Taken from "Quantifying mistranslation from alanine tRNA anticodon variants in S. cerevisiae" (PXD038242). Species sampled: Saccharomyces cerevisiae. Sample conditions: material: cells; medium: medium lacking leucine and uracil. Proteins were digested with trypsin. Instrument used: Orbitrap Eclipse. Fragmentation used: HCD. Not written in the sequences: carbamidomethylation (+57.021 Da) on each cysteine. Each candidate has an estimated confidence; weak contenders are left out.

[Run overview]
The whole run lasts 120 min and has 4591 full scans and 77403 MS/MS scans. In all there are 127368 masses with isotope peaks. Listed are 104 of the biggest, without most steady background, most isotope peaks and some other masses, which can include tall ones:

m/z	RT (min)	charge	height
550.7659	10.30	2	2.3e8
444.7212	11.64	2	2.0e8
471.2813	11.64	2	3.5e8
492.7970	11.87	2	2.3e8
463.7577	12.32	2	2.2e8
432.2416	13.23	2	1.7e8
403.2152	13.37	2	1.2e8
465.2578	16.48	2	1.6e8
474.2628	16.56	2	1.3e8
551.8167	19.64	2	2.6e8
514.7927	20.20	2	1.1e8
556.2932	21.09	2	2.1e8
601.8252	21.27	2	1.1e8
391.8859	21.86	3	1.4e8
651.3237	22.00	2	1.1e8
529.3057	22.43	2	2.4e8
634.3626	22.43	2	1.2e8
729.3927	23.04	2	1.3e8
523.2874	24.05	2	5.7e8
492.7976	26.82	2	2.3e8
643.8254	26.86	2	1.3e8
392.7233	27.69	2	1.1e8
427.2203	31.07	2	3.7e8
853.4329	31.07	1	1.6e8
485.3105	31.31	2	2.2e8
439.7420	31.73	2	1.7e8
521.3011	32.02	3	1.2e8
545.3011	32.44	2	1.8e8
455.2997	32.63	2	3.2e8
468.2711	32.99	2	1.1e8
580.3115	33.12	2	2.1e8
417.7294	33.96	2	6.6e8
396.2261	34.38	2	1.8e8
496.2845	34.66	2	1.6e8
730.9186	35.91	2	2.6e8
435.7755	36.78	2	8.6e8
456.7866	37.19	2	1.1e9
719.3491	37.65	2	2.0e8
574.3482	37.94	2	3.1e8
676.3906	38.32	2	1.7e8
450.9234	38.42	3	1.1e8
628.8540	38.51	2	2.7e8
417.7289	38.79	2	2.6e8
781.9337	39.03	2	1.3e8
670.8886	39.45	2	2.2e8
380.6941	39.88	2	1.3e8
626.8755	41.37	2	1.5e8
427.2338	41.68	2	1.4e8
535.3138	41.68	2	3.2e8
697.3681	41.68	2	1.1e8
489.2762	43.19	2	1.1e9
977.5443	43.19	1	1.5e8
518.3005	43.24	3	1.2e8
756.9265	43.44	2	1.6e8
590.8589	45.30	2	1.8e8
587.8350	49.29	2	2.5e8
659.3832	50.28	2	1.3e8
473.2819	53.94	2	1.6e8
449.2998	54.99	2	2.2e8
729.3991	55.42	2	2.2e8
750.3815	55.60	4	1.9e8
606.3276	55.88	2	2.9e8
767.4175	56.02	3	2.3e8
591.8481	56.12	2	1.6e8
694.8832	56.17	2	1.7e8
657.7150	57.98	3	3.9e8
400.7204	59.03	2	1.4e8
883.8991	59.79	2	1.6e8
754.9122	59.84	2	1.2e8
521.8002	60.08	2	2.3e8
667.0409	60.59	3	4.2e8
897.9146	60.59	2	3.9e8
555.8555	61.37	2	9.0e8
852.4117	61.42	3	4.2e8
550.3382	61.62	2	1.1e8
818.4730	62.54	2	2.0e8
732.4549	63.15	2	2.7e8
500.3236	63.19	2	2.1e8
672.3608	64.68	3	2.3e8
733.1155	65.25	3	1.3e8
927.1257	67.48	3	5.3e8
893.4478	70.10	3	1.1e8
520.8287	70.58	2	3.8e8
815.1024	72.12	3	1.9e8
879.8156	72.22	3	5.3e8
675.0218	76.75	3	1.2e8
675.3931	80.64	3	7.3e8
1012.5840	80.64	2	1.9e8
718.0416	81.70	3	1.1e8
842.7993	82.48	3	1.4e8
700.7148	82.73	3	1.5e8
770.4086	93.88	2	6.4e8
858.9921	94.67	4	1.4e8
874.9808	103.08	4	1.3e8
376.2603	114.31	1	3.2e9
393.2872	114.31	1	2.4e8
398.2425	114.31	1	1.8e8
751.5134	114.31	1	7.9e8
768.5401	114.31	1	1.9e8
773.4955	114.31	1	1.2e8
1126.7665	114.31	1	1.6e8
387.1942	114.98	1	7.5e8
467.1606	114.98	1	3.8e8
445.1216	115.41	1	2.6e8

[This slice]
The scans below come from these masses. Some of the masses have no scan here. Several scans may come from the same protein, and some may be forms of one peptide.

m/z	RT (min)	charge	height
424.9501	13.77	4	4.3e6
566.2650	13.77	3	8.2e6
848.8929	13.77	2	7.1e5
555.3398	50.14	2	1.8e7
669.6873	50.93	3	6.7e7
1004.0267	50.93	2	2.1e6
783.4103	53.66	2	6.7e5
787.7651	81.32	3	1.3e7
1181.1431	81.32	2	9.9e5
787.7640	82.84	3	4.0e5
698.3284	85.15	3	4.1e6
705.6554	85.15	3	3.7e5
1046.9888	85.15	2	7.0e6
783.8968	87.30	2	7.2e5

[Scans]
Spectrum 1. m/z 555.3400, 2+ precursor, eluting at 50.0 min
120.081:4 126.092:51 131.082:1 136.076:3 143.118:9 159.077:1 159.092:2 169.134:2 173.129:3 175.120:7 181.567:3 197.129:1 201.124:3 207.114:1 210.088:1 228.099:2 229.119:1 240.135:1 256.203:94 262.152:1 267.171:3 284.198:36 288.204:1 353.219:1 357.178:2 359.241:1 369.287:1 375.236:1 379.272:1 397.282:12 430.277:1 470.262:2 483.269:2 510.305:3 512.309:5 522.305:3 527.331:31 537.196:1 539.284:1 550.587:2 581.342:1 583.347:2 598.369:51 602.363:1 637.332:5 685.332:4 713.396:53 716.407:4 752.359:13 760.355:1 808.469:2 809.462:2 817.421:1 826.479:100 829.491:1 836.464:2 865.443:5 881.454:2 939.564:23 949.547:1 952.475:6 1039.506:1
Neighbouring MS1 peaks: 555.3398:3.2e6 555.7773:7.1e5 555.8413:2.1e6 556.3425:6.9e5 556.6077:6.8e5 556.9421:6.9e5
Leading candidate: K[Acetyl]ILDAALAPR
Chance of being right: 99%
Protein: Putative uncharacterized protein YCL042W (YCL042W, P25572)
Peak identities:
ion	m/z
y1	175.12
y5	527.33
y6	598.37
y7	713.40
y8	826.48
y9	939.56
b2	284.20
b3	397.28
b4	512.31
b5	583.35
y5-NH3	510.31
y6-NH3	581.34
y8-H2O	808.47
b2-NH3	267.17
b3-H2O	379.27
b7-H2O²⁺	375.24
a1	143.12
a2	256.20
a3	369.29
internal LD-CO	201.12
internal LD	229.12
internal ALAP	353.22
Imm-K(ac)-NH3	126.09

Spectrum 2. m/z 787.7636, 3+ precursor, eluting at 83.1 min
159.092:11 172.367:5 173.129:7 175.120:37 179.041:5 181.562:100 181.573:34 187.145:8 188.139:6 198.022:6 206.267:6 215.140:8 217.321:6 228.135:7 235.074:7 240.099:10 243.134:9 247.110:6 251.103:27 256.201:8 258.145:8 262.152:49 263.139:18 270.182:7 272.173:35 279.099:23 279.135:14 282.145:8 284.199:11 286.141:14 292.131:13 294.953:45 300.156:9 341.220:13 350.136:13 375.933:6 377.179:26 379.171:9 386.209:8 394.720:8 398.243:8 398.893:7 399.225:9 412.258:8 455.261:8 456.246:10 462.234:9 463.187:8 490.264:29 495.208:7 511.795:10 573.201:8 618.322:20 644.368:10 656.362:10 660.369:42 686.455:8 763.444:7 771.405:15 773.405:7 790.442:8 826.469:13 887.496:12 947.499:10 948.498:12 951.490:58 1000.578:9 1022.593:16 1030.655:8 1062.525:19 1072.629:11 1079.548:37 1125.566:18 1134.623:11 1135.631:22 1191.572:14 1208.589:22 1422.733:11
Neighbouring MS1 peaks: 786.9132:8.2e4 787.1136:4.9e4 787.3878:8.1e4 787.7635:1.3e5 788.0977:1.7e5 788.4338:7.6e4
Leading candidate: LGLSGIDK[Acetyl]LTLEQYQK[Acetyl]IDSR
Chance of being right: 90%
Protein: Argininosuccinate lyase (ARG4, P04076)
Peak identities:
ion	m/z
y1	175.12
y2	262.15
y3	377.18
y4	490.26
y5	660.37
y6²⁺	394.72
y7	951.49
y8	1079.55
y9	1208.59
y11	1422.73
b3	284.20
b7	656.36
b8	826.47
y6-NH3	771.41
y6-NH3²⁺	386.21
y8-NH3	1062.53
y9-NH3	1191.57
b10-H2O	1022.59
b10-H2O²⁺	511.80
a3	256.20
internal GLS	258.15
internal GID	286.14
internal IDK[Acetyl]	399.23
internal QK[Acetyl]I	412.26
internal GIDK[Acetyl]	456.25
internal YQK[Acetyl]	462.23

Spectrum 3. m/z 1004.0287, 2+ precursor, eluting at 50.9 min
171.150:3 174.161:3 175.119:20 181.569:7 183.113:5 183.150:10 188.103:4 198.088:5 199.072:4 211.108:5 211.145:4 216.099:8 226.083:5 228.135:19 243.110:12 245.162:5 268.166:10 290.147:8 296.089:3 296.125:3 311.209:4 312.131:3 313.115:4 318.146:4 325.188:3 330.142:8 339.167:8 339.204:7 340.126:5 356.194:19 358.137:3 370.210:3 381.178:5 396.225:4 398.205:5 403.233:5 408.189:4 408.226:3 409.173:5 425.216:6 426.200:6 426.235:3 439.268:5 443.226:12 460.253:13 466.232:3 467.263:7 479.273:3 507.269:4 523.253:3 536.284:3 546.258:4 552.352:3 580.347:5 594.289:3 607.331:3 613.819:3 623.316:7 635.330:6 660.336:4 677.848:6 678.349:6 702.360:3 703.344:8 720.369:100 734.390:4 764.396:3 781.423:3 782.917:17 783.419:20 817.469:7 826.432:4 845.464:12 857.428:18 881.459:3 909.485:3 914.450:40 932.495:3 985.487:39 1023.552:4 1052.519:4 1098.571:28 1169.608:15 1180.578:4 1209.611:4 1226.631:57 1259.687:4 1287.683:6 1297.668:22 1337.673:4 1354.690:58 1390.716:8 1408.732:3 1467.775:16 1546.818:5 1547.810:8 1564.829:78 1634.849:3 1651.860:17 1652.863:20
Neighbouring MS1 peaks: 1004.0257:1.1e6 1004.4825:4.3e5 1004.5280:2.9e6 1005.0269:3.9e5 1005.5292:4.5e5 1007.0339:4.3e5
Leading candidate: LNQSPLGAGALAGHPYGIDR
Chance of being right: 99%
Protein: Argininosuccinate lyase (ARG4, P04076)
Peak identities:
ion	m/z
y1	175.12
y2	290.15
y3	403.23
y4	460.25
y5	623.32
y6	720.37
y7	857.43
y8	914.45
y9	985.49
y10	1098.57
y11	1169.61
y12	1226.63
y12²⁺	613.82
y13	1297.67
y14	1354.69
y14²⁺	677.85
y15	1467.78
y15²⁺	734.39
y16	1564.83
y16²⁺	782.92
y17	1651.86
y17²⁺	826.43
b2	228.14
b3	356.19
b4	443.23
b8	781.42
b10	909.49
b14	1287.68
b16	1547.81
y6-H2O	702.36
y6-NH3	703.34
y12-NH3	1209.61
y14-NH3	1337.67
y16-H2O	1546.82
y18-H2O²⁺	881.46
b2-NH3	211.11
b3-NH3	339.17
b4-H2O	425.22
b4-NH3	426.20
b5-NH3	523.25
b8-NH3	764.40
a14	1259.69
internal PL-CO	183.15
internal QS-CO	188.10
internal QS-H2O	198.09
internal PL	211.15
internal QS	216.10
internal NQ	243.11
internal PLG	268.17
internal NQS-H2O	312.13
internal PYG	318.15
internal NQS	330.14
internal PLGA	339.20
internal PLGAG	396.23
internal QSPL	426.24
internal PLGAGA	467.26
internal PYGID	546.26
y14²⁺ 13C	678.35
y16²⁺ 13C	783.42
y17 13C	1652.86

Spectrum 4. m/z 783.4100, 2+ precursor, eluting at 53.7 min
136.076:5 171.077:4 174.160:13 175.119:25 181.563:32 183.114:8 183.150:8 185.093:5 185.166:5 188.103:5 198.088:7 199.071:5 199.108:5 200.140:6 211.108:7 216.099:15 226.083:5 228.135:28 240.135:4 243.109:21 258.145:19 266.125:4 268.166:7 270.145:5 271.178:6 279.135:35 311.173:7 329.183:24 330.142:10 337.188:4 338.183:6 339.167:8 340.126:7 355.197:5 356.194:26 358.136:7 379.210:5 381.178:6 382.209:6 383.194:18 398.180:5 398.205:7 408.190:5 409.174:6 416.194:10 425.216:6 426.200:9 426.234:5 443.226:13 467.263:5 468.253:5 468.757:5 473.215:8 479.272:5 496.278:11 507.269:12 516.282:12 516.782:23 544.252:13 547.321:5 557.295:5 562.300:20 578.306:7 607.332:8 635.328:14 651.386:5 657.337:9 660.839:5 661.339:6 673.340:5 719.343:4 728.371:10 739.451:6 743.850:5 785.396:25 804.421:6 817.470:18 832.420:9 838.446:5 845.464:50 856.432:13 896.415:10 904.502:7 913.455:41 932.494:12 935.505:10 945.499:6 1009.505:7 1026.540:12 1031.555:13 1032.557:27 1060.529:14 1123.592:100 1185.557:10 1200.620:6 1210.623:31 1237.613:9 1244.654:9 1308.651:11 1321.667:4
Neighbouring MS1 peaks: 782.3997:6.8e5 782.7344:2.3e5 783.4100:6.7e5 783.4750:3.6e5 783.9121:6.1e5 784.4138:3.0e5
Against scan 3, the neutral mass is about 441.24 Da lighter. Shared peaks include that scan's b2, b3 and b4. Moved by the same mass: scan 3's y6 to 279.14 (y2 here), y7 to 416.19 (y3 here), y8 to 473.22 (y4 here), y9 to 544.25 (y5 here), y10 to 657.34 (y6 here).
Leading candidate: LNQSPLGAGALAGHPY
Chance of being right: 99%
Protein: Argininosuccinate lyase (ARG4, P04076)
Peak identities:
ion	m/z
y2	279.14
y3	416.19
y4	473.22
y5	544.25
y6	657.34
y7	728.37
y8	785.40
y9	856.43
y10	913.46
y11	1026.54
y12	1123.59
y12²⁺	562.30
y13	1210.62
b2	228.14
b3	356.19
b4	443.23
b9	838.45
y3-H2O	398.18
y14-NH3	1321.67
y14-H2O²⁺	660.84
b2-NH3	211.11
b3-H2O	338.18
b3-NH3	339.17
b4-H2O	425.22
b4-NH3	426.20
a2	200.14
internal SP	185.09
internal QS-CO	188.10
internal QS-H2O	198.09
internal QS	216.10
internal NQ	243.11
internal AGH	266.13
internal PLG	268.17
internal NQS	330.14
internal SPLG	355.20
internal LAGH	379.21
internal QSPL	426.23
internal PLGAGA	467.26
Imm-Y	136.08
y14-H2O²⁺ 13C	661.34

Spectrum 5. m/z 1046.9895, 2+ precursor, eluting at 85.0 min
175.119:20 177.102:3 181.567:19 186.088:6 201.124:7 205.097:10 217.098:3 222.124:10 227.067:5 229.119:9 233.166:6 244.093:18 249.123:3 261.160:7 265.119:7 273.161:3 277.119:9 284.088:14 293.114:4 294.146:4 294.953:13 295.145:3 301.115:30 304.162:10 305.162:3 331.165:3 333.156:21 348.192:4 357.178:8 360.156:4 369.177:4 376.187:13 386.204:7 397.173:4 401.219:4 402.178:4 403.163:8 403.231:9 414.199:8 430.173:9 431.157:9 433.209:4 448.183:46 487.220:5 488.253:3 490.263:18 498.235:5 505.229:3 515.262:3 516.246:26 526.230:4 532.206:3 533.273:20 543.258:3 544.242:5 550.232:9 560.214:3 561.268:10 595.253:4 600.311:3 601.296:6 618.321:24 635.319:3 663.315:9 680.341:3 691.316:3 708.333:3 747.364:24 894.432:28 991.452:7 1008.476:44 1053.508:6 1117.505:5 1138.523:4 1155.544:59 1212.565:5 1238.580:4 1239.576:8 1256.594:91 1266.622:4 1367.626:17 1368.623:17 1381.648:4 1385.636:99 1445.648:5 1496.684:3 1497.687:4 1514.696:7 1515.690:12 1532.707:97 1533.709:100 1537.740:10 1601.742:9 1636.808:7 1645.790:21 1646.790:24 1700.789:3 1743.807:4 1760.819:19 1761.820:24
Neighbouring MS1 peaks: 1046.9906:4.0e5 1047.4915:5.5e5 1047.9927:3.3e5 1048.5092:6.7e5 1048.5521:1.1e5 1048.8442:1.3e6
Leading candidate: FGQDLFETFNFEQSVER
Chance of being right: 99%
Protein: Argininosuccinate lyase (ARG4, P04076)
Peak identities:
ion	m/z
y1	175.12
y2	304.16
y3	403.23
y4	490.26
y5	618.32
y6	747.36
y7	894.43
y8	1008.48
y9	1155.54
y10	1256.59
y11	1385.64
y12	1532.71
y13	1645.79
y14	1760.82
b2	205.10
b3	333.16
b4	448.18
b5	561.27
b6	708.33
y3-NH3	386.20
y5-H2O	600.31
y5-NH3	601.30
y8-NH3	991.45
y9-NH3	1138.52
y10-H2O	1238.58
y10-NH3	1239.58
y11-H2O	1367.63
y12-H2O	1514.70
y12-NH3	1515.69
b4-H2O	430.17
b4-NH3	431.16
b5-H2O	543.26
b5-NH3	544.24
b6-NH3	691.32
a2	177.10
a3	305.16
a5	533.27
a6	680.34
internal GQ	186.09
internal DL-CO	201.12
internal DL	229.12
internal LF-CO	233.17
internal QD	244.09
internal TF	249.12
internal LF	261.16
internal FE	277.12
internal GQD	301.12
internal QDL	357.18
internal DLF	376.19
internal GQDL	414.20
internal DLFE	505.23
y11-H2O 13C	1368.62
y12 13C	1533.71
y13 13C	1646.79
y14 13C	1761.82

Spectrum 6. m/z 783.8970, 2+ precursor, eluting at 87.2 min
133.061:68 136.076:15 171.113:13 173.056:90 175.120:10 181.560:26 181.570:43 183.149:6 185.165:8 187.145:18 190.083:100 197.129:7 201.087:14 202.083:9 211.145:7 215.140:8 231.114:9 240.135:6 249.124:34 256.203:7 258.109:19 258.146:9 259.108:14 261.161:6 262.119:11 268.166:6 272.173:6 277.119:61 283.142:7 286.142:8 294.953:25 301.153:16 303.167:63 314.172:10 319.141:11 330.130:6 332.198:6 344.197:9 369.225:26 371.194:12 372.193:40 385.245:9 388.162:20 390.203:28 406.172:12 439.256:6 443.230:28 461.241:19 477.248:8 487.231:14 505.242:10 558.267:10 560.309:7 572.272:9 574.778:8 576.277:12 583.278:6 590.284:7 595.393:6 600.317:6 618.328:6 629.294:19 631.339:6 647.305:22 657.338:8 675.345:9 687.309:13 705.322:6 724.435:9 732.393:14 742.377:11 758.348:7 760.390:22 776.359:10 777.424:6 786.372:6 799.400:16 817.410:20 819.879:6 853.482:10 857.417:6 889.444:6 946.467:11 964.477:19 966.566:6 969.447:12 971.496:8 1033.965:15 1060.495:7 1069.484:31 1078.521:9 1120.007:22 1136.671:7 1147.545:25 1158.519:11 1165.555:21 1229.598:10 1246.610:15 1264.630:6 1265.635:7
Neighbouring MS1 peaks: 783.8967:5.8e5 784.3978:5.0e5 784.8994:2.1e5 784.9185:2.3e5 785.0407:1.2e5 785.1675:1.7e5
Leading candidate: EFLAEGLGFNSVIGN
Chance of being right: 99%
Protein: Argininosuccinate lyase (ARG4, P04076)
Peak identities:
ion	m/z
y1	133.06
y2	190.08
y3	303.17
b2	277.12
b3	390.20
b4	461.24
b5	590.28
b6	647.31
b7	760.39
b8	817.41
b9	964.48
b10	1078.52
b11	1165.56
b12	1264.63
y2-NH3	173.06
y3-NH3	286.14
b2-H2O	259.11
b3-H2O	372.19
b4-H2O	443.23
b5-H2O	572.27
b6-H2O	629.29
b7-H2O	742.38
b8-H2O	799.40
b9-H2O	946.47
b11-H2O	1147.55
b12-H2O	1246.61
a2	249.12
a7	732.39
internal GL	171.11
internal AE	201.09
internal NS	202.08
internal AEG	258.11
internal FL	261.16
internal FN	262.12
internal NSV-H2O	283.14
internal NSV	301.15
internal LAE	314.17
internal GFN	319.14
internal FLA	332.20
internal LAEG	371.19
internal GFNS	406.17
b12 13C	1265.64

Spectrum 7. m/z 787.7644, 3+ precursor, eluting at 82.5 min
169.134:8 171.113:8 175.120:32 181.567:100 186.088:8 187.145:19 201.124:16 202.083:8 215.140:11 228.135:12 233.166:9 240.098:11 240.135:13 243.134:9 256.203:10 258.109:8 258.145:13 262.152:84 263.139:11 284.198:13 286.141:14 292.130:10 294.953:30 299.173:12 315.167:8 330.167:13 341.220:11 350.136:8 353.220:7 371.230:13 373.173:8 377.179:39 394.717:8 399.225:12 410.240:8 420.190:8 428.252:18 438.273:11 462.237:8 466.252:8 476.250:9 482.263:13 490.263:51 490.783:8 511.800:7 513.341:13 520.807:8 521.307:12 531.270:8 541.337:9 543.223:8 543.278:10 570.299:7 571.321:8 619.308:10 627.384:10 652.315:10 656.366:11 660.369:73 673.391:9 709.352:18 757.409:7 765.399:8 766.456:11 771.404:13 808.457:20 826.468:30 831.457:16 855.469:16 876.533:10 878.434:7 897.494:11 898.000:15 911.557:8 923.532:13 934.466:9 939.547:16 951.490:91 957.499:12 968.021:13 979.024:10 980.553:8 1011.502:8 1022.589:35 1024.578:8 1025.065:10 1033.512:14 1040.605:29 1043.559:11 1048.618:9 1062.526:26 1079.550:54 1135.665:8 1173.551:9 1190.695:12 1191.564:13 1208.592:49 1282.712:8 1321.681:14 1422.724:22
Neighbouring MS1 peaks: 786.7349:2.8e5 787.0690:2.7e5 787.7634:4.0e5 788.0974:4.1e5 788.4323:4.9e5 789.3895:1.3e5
Same precursor as scan 2. The peaks in common include that scan's y3, y4, y5, y6²⁺, y7, y8, y9 and y11.
Leading candidate: LGLSGIDK[Acetyl]LTLEQYQK[Acetyl]IDSR
Chance of being right: 90%
Protein: Argininosuccinate lyase (ARG4, P04076)
Peak identities:
ion	m/z
y1	175.12
y2	262.15
y3	377.18
y4	490.26
y5	660.37
y6²⁺	394.72
y7	951.49
y7²⁺	476.25
y8	1079.55
y9	1208.59
y10	1321.68
y11	1422.72
b2	171.11
b3	284.20
b4	371.23
b5	428.25
b6	541.34
b7	656.37
b8	826.47
b9	939.55
b10	1040.61
b10²⁺	520.81
y6-NH3	771.40
y7-NH3	934.47
y8-NH3	1062.53
y8-H2O²⁺	531.27
y9-NH3	1191.56
b4-H2O	353.22
b5-H2O	410.24
b8-H2O	808.46
b10-H2O	1022.59
b10-H2O²⁺	511.80
b11-H2O	1135.67
a3	256.20
a6	513.34
a9	911.56
internal LT-CO	187.15
internal LS	201.12
internal LT	215.14
internal EQ-H2O	240.10
internal GLS-H2O	240.14
internal LE	243.13
internal EQ	258.11
internal GLS	258.15
internal DK[Acetyl]	286.14
internal QY	292.13
internal QK[Acetyl]	299.17
internal GLSG	315.17
internal SGID	373.17
internal IDK[Acetyl]	399.23
internal QYQ	420.19
internal YQK[Acetyl]	462.24

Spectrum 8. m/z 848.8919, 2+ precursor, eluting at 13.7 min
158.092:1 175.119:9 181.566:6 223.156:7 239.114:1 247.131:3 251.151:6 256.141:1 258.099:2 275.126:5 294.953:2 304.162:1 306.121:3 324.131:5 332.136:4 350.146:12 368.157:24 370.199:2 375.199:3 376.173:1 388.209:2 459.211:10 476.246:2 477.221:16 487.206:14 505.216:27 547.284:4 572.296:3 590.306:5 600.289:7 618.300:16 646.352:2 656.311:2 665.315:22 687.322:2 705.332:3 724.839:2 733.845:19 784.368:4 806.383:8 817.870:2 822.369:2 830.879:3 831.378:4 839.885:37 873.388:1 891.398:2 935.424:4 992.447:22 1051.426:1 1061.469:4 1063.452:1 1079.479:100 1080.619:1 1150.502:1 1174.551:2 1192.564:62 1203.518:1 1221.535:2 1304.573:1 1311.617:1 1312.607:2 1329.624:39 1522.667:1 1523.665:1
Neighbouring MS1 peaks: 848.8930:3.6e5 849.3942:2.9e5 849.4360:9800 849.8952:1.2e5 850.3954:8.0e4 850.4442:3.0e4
Leading candidate: ETHHISGECVATAER
Chance of being right: 99%
Protein: Argininosuccinate lyase (ARG4, P04076)
Peak identities:
ion	m/z
y1	175.12
y2	304.16
y3	375.20
y4	476.25
y5	547.28
y6	646.35
y7	806.38
y8	935.42
y9	992.45
y10	1079.48
y11	1192.56
y12	1329.62
y12²⁺	665.32
y13²⁺	733.85
y14²⁺	784.37
b3	368.16
b4	505.22
b5	618.30
b6	705.33
b8	891.40
b9	1051.43
b10	1150.50
b11	1221.54
b14	1522.67
y1-NH3	158.09
y10-H2O	1061.47
y11-H2O	1174.55
y12-H2O	1311.62
y12-NH3	1312.61
y12-H2O²⁺	656.31
y13-H2O²⁺	724.84
b3-H2O	350.15
b4-H2O	487.21
b5-H2O	600.29
b6-H2O	687.32
b8-H2O	873.39
b11-H2O	1203.52
b12-H2O	1304.57
a4	477.22
a5	590.31
p-H2O²⁺	839.89
internal HI-CO	223.16
internal TH	239.11
internal HH-CO	247.13
internal HI	251.15
internal HH	275.13
internal THH	376.17
internal HHI	388.21
b14 13C	1523.67

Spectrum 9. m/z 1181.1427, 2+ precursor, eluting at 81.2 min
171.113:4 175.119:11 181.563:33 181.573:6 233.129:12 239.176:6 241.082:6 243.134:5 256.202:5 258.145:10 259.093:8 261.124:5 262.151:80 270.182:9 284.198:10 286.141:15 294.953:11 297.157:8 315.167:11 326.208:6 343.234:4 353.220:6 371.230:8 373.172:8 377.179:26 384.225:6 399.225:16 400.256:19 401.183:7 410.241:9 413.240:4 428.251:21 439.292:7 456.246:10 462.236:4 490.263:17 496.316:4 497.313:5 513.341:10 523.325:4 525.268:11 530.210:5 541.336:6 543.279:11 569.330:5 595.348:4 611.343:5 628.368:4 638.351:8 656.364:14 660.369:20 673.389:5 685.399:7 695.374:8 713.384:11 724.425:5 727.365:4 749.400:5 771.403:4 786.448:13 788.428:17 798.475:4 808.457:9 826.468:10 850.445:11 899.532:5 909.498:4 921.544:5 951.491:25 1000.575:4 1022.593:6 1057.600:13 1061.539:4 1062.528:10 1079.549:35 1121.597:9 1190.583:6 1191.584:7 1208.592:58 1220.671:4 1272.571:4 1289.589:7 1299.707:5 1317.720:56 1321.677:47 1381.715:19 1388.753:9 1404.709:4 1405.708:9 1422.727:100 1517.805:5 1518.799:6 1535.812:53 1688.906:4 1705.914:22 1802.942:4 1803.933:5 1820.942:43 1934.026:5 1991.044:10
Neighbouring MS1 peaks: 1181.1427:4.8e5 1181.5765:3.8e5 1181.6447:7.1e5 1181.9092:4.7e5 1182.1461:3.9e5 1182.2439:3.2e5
Same neutral mass as scan 7, in a different charge state. Recurring here: scan 7's y3, y4, y5, y7, y8, y9, y10 and y11.
Leading candidate: LGLSGIDK[Acetyl]LTLEQYQK[Acetyl]IDSR
Chance of being right: 90%
Protein: Argininosuccinate lyase (ARG4, P04076)
Peak identities:
ion	m/z
y1	175.12
y2	262.15
y3	377.18
y4	490.26
y5	660.37
y6	788.43
y7	951.49
y8	1079.55
y9	1208.59
y10	1321.68
y11	1422.73
y12	1535.81
y13	1705.91
y14	1820.94
y15	1934.03
y16	1991.04
b2	171.11
b3	284.20
b4	371.23
b5	428.25
b6	541.34
b7	656.36
b8	826.47
y6-NH3	771.40
y8-H2O	1061.54
y8-NH3	1062.53
y9-H2O	1190.58
y11-H2O	1404.71
y11-NH3	1405.71
y12-H2O	1517.81
y14-H2O	1802.94
b4-H2O	353.22
b5-H2O	410.24
b6-H2O	523.33
b7-H2O	638.35
b8-H2O	808.46
b9-H2O	921.54
b10-H2O	1022.59
a3	256.20
a4	343.23
a5	400.26
a6	513.34
a7	628.37
a8	798.48
internal LE	243.13
internal GLS	258.15
internal DK[Acetyl]	286.14
internal GLSG	315.17
internal SGID	373.17
internal IDK[Acetyl]	399.23
internal GIDK[Acetyl]	456.25
internal YQK[Acetyl]	462.24
y9-H2O 13C	1191.58
y12-H2O 13C	1518.80
y14-H2O 13C	1803.93

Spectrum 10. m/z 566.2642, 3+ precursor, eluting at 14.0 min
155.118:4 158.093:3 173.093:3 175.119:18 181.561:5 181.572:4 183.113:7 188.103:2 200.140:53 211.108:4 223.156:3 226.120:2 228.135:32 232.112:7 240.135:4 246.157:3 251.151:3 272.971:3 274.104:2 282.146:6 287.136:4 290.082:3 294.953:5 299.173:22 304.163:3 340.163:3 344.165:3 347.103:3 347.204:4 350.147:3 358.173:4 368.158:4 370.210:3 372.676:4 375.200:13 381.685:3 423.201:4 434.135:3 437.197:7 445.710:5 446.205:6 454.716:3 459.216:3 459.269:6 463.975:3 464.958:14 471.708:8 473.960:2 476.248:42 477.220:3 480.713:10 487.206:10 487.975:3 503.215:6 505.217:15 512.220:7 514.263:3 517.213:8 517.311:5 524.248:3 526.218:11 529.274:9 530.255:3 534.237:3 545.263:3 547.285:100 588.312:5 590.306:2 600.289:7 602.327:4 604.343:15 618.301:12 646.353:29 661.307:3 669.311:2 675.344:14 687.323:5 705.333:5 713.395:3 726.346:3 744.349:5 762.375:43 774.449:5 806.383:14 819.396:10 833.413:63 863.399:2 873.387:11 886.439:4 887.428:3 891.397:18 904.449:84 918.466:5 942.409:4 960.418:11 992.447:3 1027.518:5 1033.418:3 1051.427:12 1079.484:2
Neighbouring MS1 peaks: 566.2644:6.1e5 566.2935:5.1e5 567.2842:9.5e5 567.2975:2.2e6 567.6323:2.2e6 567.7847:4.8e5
Same neutral mass as scan 8, at another charge and at about the same time. Shared peaks include that scan's y2, y3, y4, y5, y6, y7, y9 and y10.
Leading candidate: ETHHISGECVATAER
Chance of being right: 99%
Protein: Argininosuccinate lyase (ARG4, P04076)
Peak identities:
ion	m/z
y1	175.12
y2	304.16
y3	375.20
y3²⁺	188.10
y4	476.25
y5	547.29
y6	646.35
y7	806.38
y9	992.45
y10	1079.48
b3	368.16
b4	505.22
b5	618.30
b6	705.33
b7²⁺	381.69
b8	891.40
b8²⁺	446.21
b9	1051.43
b9²⁺	526.22
y1-NH3	158.09
y2-NH3	287.14
y3-NH3	358.17
y4-NH3	459.22
y5-H2O	529.27
y5-NH3	530.26
b3-H2O	350.15
b4-H2O	487.21
b5-H2O	600.29
b6-H2O	687.32
b6-H2O²⁺	344.17
b7-H2O	744.35
b7-H2O²⁺	372.68
b8-H2O	873.39
b8-H2O²⁺	437.20
b9-H2O	1033.42
b9-H2O²⁺	517.21
a3	340.16
a4	477.22
a5	590.31
a8	863.40
internal AT	173.09
internal HI-CO	223.16
internal HI	251.15
internal SGE	274.10
internal EC	290.08
internal GEC	347.10
internal SGEC	434.14

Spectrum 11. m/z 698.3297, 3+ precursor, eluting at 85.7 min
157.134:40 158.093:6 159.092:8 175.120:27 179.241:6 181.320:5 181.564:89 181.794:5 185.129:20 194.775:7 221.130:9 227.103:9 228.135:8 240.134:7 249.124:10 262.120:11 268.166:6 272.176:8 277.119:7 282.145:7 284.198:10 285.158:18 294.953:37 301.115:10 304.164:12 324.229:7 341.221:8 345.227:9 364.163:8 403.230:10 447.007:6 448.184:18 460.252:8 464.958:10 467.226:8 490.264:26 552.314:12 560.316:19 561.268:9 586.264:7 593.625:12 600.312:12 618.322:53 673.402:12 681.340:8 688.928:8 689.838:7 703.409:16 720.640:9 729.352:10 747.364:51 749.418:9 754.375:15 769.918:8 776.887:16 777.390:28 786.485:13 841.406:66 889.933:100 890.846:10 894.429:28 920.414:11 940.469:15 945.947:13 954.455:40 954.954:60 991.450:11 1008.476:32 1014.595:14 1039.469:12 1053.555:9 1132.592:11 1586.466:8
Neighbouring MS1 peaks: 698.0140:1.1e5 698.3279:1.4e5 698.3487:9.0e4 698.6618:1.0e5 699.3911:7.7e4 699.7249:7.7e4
The same neutral mass as scan 5, in a different charge state. Recurring here: that scan's y1, y2, y3, y4, y5, y6, y7 and y8.
Leading candidate: FGQDLFETFNFEQSVER
Chance of being right: 99%
Protein: Argininosuccinate lyase (ARG4, P04076)
Peak identities:
ion	m/z
y1	175.12
y2	304.16
y3	403.23
y4	490.26
y5	618.32
y6	747.36
y7	894.43
y8	1008.48
b4	448.18
b5	561.27
y1-NH3	158.09
y5-H2O	600.31
y6-H2O	729.35
y8-NH3	991.45
b8-H2O	920.41
internal GQD	301.12

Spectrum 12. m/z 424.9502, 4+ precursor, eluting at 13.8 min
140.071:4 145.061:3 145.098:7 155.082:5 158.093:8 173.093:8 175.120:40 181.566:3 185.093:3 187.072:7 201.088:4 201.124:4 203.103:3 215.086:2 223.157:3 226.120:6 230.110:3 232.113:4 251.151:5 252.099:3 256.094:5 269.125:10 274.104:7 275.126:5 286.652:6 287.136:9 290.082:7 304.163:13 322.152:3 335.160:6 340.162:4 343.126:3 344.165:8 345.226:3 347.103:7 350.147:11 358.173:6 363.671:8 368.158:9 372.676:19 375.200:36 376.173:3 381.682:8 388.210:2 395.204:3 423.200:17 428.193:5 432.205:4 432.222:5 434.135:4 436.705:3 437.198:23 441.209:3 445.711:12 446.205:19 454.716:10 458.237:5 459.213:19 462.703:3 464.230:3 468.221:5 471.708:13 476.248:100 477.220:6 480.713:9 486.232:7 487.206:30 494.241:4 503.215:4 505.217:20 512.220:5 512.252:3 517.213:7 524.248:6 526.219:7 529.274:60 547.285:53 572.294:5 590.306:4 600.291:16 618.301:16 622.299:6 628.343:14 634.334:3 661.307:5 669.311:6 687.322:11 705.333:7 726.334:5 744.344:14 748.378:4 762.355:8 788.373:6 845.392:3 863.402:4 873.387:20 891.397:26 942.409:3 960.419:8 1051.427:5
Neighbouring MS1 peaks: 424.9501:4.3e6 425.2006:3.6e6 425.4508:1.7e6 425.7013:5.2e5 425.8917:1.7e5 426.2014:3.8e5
Same neutral mass as scan 10, in a different charge state and at about the same time. Shared peaks include that scan's b8²⁺, b9, b9²⁺, y1, y2, y3, y4 and y5.
Leading candidate: ETHHISGECVATAER
Chance of being right: 99%
Protein: Argininosuccinate lyase (ARG4, P04076)
Peak identities:
ion	m/z
y1	175.12
y2	304.16
y3	375.20
y4	476.25
y5	547.29
y8²⁺	468.22
b3	368.16
b4	505.22
b5	618.30
b6	705.33
b7	762.36
b7²⁺	381.68
b8	891.40
b8²⁺	446.21
b9	1051.43
b9²⁺	526.22
y1-NH3	158.09
y2-NH3	287.14
y3-NH3	358.17
y4-H2O	458.24
y5-H2O	529.27
y6-H2O	628.34
y7-H2O	788.37
b3-H2O	350.15
b4-H2O	487.21
b5-H2O	600.29
b6-H2O	687.32
b6-H2O²⁺	344.17
b7-H2O	744.34
b7-H2O²⁺	372.68
b8-H2O	873.39
b8-H2O²⁺	437.20
b9-H2O²⁺	517.21
a2	203.10
a3	340.16
a4	477.22
a5	590.31
a8	863.40
internal SG	145.06
internal AT-CO	145.10
internal AT-H2O	155.08
internal AT	173.09
internal GE	187.07
internal AE	201.09
internal IS	201.12
internal HI-CO	223.16
internal HI	251.15
internal SGE-H2O	256.09
internal SGE	274.10
internal HH	275.13
internal EC	290.08
internal GEC	347.10
internal THH	376.17
internal HHI	388.21
internal HISG	395.20
internal SGEC	434.14

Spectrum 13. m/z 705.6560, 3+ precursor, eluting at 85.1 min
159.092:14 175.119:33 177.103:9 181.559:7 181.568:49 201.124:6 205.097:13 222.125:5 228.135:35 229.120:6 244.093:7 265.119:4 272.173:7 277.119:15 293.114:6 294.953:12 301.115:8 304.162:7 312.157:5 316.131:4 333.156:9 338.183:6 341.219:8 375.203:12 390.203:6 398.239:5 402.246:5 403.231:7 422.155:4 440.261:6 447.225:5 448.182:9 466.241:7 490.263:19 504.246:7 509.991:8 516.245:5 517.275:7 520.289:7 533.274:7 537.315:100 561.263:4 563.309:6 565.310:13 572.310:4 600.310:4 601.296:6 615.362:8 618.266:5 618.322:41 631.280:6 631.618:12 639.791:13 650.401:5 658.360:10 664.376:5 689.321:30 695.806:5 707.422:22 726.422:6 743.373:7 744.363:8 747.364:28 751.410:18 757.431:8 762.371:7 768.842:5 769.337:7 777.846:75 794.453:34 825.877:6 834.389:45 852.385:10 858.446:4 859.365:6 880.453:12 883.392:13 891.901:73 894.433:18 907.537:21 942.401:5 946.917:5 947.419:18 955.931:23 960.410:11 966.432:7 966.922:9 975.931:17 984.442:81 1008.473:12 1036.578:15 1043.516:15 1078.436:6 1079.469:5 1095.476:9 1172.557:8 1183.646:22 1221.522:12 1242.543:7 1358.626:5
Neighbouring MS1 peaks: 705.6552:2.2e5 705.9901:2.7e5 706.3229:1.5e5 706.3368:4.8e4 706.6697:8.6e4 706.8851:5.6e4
Compared with scan 11, the neutral mass is about 21.98 Da heavier. Shared peaks include scan 11's y1, y2, y3, y4, y5, y6, y7 and y8.
Leading candidate: FGQDLFETFNFEQSVER plus a sodium ion in place of a proton (+21.982 Da), site not determined
Chance of being right: 90%
Protein: Argininosuccinate lyase (ARG4, P04076)
Peak identities:
ion	m/z
y1	175.12
y2	304.16
y3	403.23
y4	490.26
y5	618.32
y6	747.36
y7	894.43
y8	1008.47
y12²⁺	777.85
y13²⁺	834.39
y14²⁺	891.90
y15²⁺	955.93
y16²⁺	984.44
b2	205.10
b3	333.16
b4	448.18
b5	561.26
b7	859.37
b8	960.41
b10	1221.52
y5-H2O	600.31
y5-NH3	601.30
y12-H2O²⁺	768.84
y12-NH3²⁺	769.34
y13-NH3²⁺	825.88
y14-NH3²⁺	883.39
y15-H2O²⁺	946.92
y15-NH3²⁺	947.42
y16-NH3²⁺	975.93
b3-NH3	316.13
b8-H2O	942.40
a2	177.10
a5	533.27
internal DL-CO	201.12
internal DL	229.12
internal QD	244.09
internal FE	277.12
internal GQD	301.12
internal QDLF	504.25

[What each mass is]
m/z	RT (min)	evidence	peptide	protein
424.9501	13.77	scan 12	ETHHISGECVATAER	ARG4
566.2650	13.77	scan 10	ETHHISGECVATAER	ARG4
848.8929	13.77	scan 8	ETHHISGECVATAER	ARG4
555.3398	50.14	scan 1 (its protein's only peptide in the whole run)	K[Acetyl]ILDAALAPR	YCL042W (rests on one peptide)
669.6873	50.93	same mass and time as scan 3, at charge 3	LNQSPLGAGALAGHPYGIDR	ARG4
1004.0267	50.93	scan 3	LNQSPLGAGALAGHPYGIDR	ARG4
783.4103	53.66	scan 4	LNQSPLGAGALAGHPY	ARG4
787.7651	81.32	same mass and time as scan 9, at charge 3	LGLSGIDK[Acetyl]LTLEQYQK[Acetyl]IDSR	ARG4
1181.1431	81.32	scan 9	LGLSGIDK[Acetyl]LTLEQYQK[Acetyl]IDSR	ARG4
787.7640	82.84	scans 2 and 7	LGLSGIDK[Acetyl]LTLEQYQK[Acetyl]IDSR	ARG4
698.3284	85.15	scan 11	FGQDLFETFNFEQSVER	ARG4
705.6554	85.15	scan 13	FGQDLFETFNFEQSVER + a sodium ion in place of a proton (+21.982 Da) (site open)	ARG4
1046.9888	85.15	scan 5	FGQDLFETFNFEQSVER	ARG4
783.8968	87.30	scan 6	EFLAEGLGFNSVIGN	ARG4

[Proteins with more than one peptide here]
- Scans 2, 3, 4, 5, 6, 7, 8, 9, 10, 11, 12 and 13: 6 peptides of Argininosuccinate lyase (ARG4, P04076). These scans cover residues 196-230 and 388-439 of its 463 residues.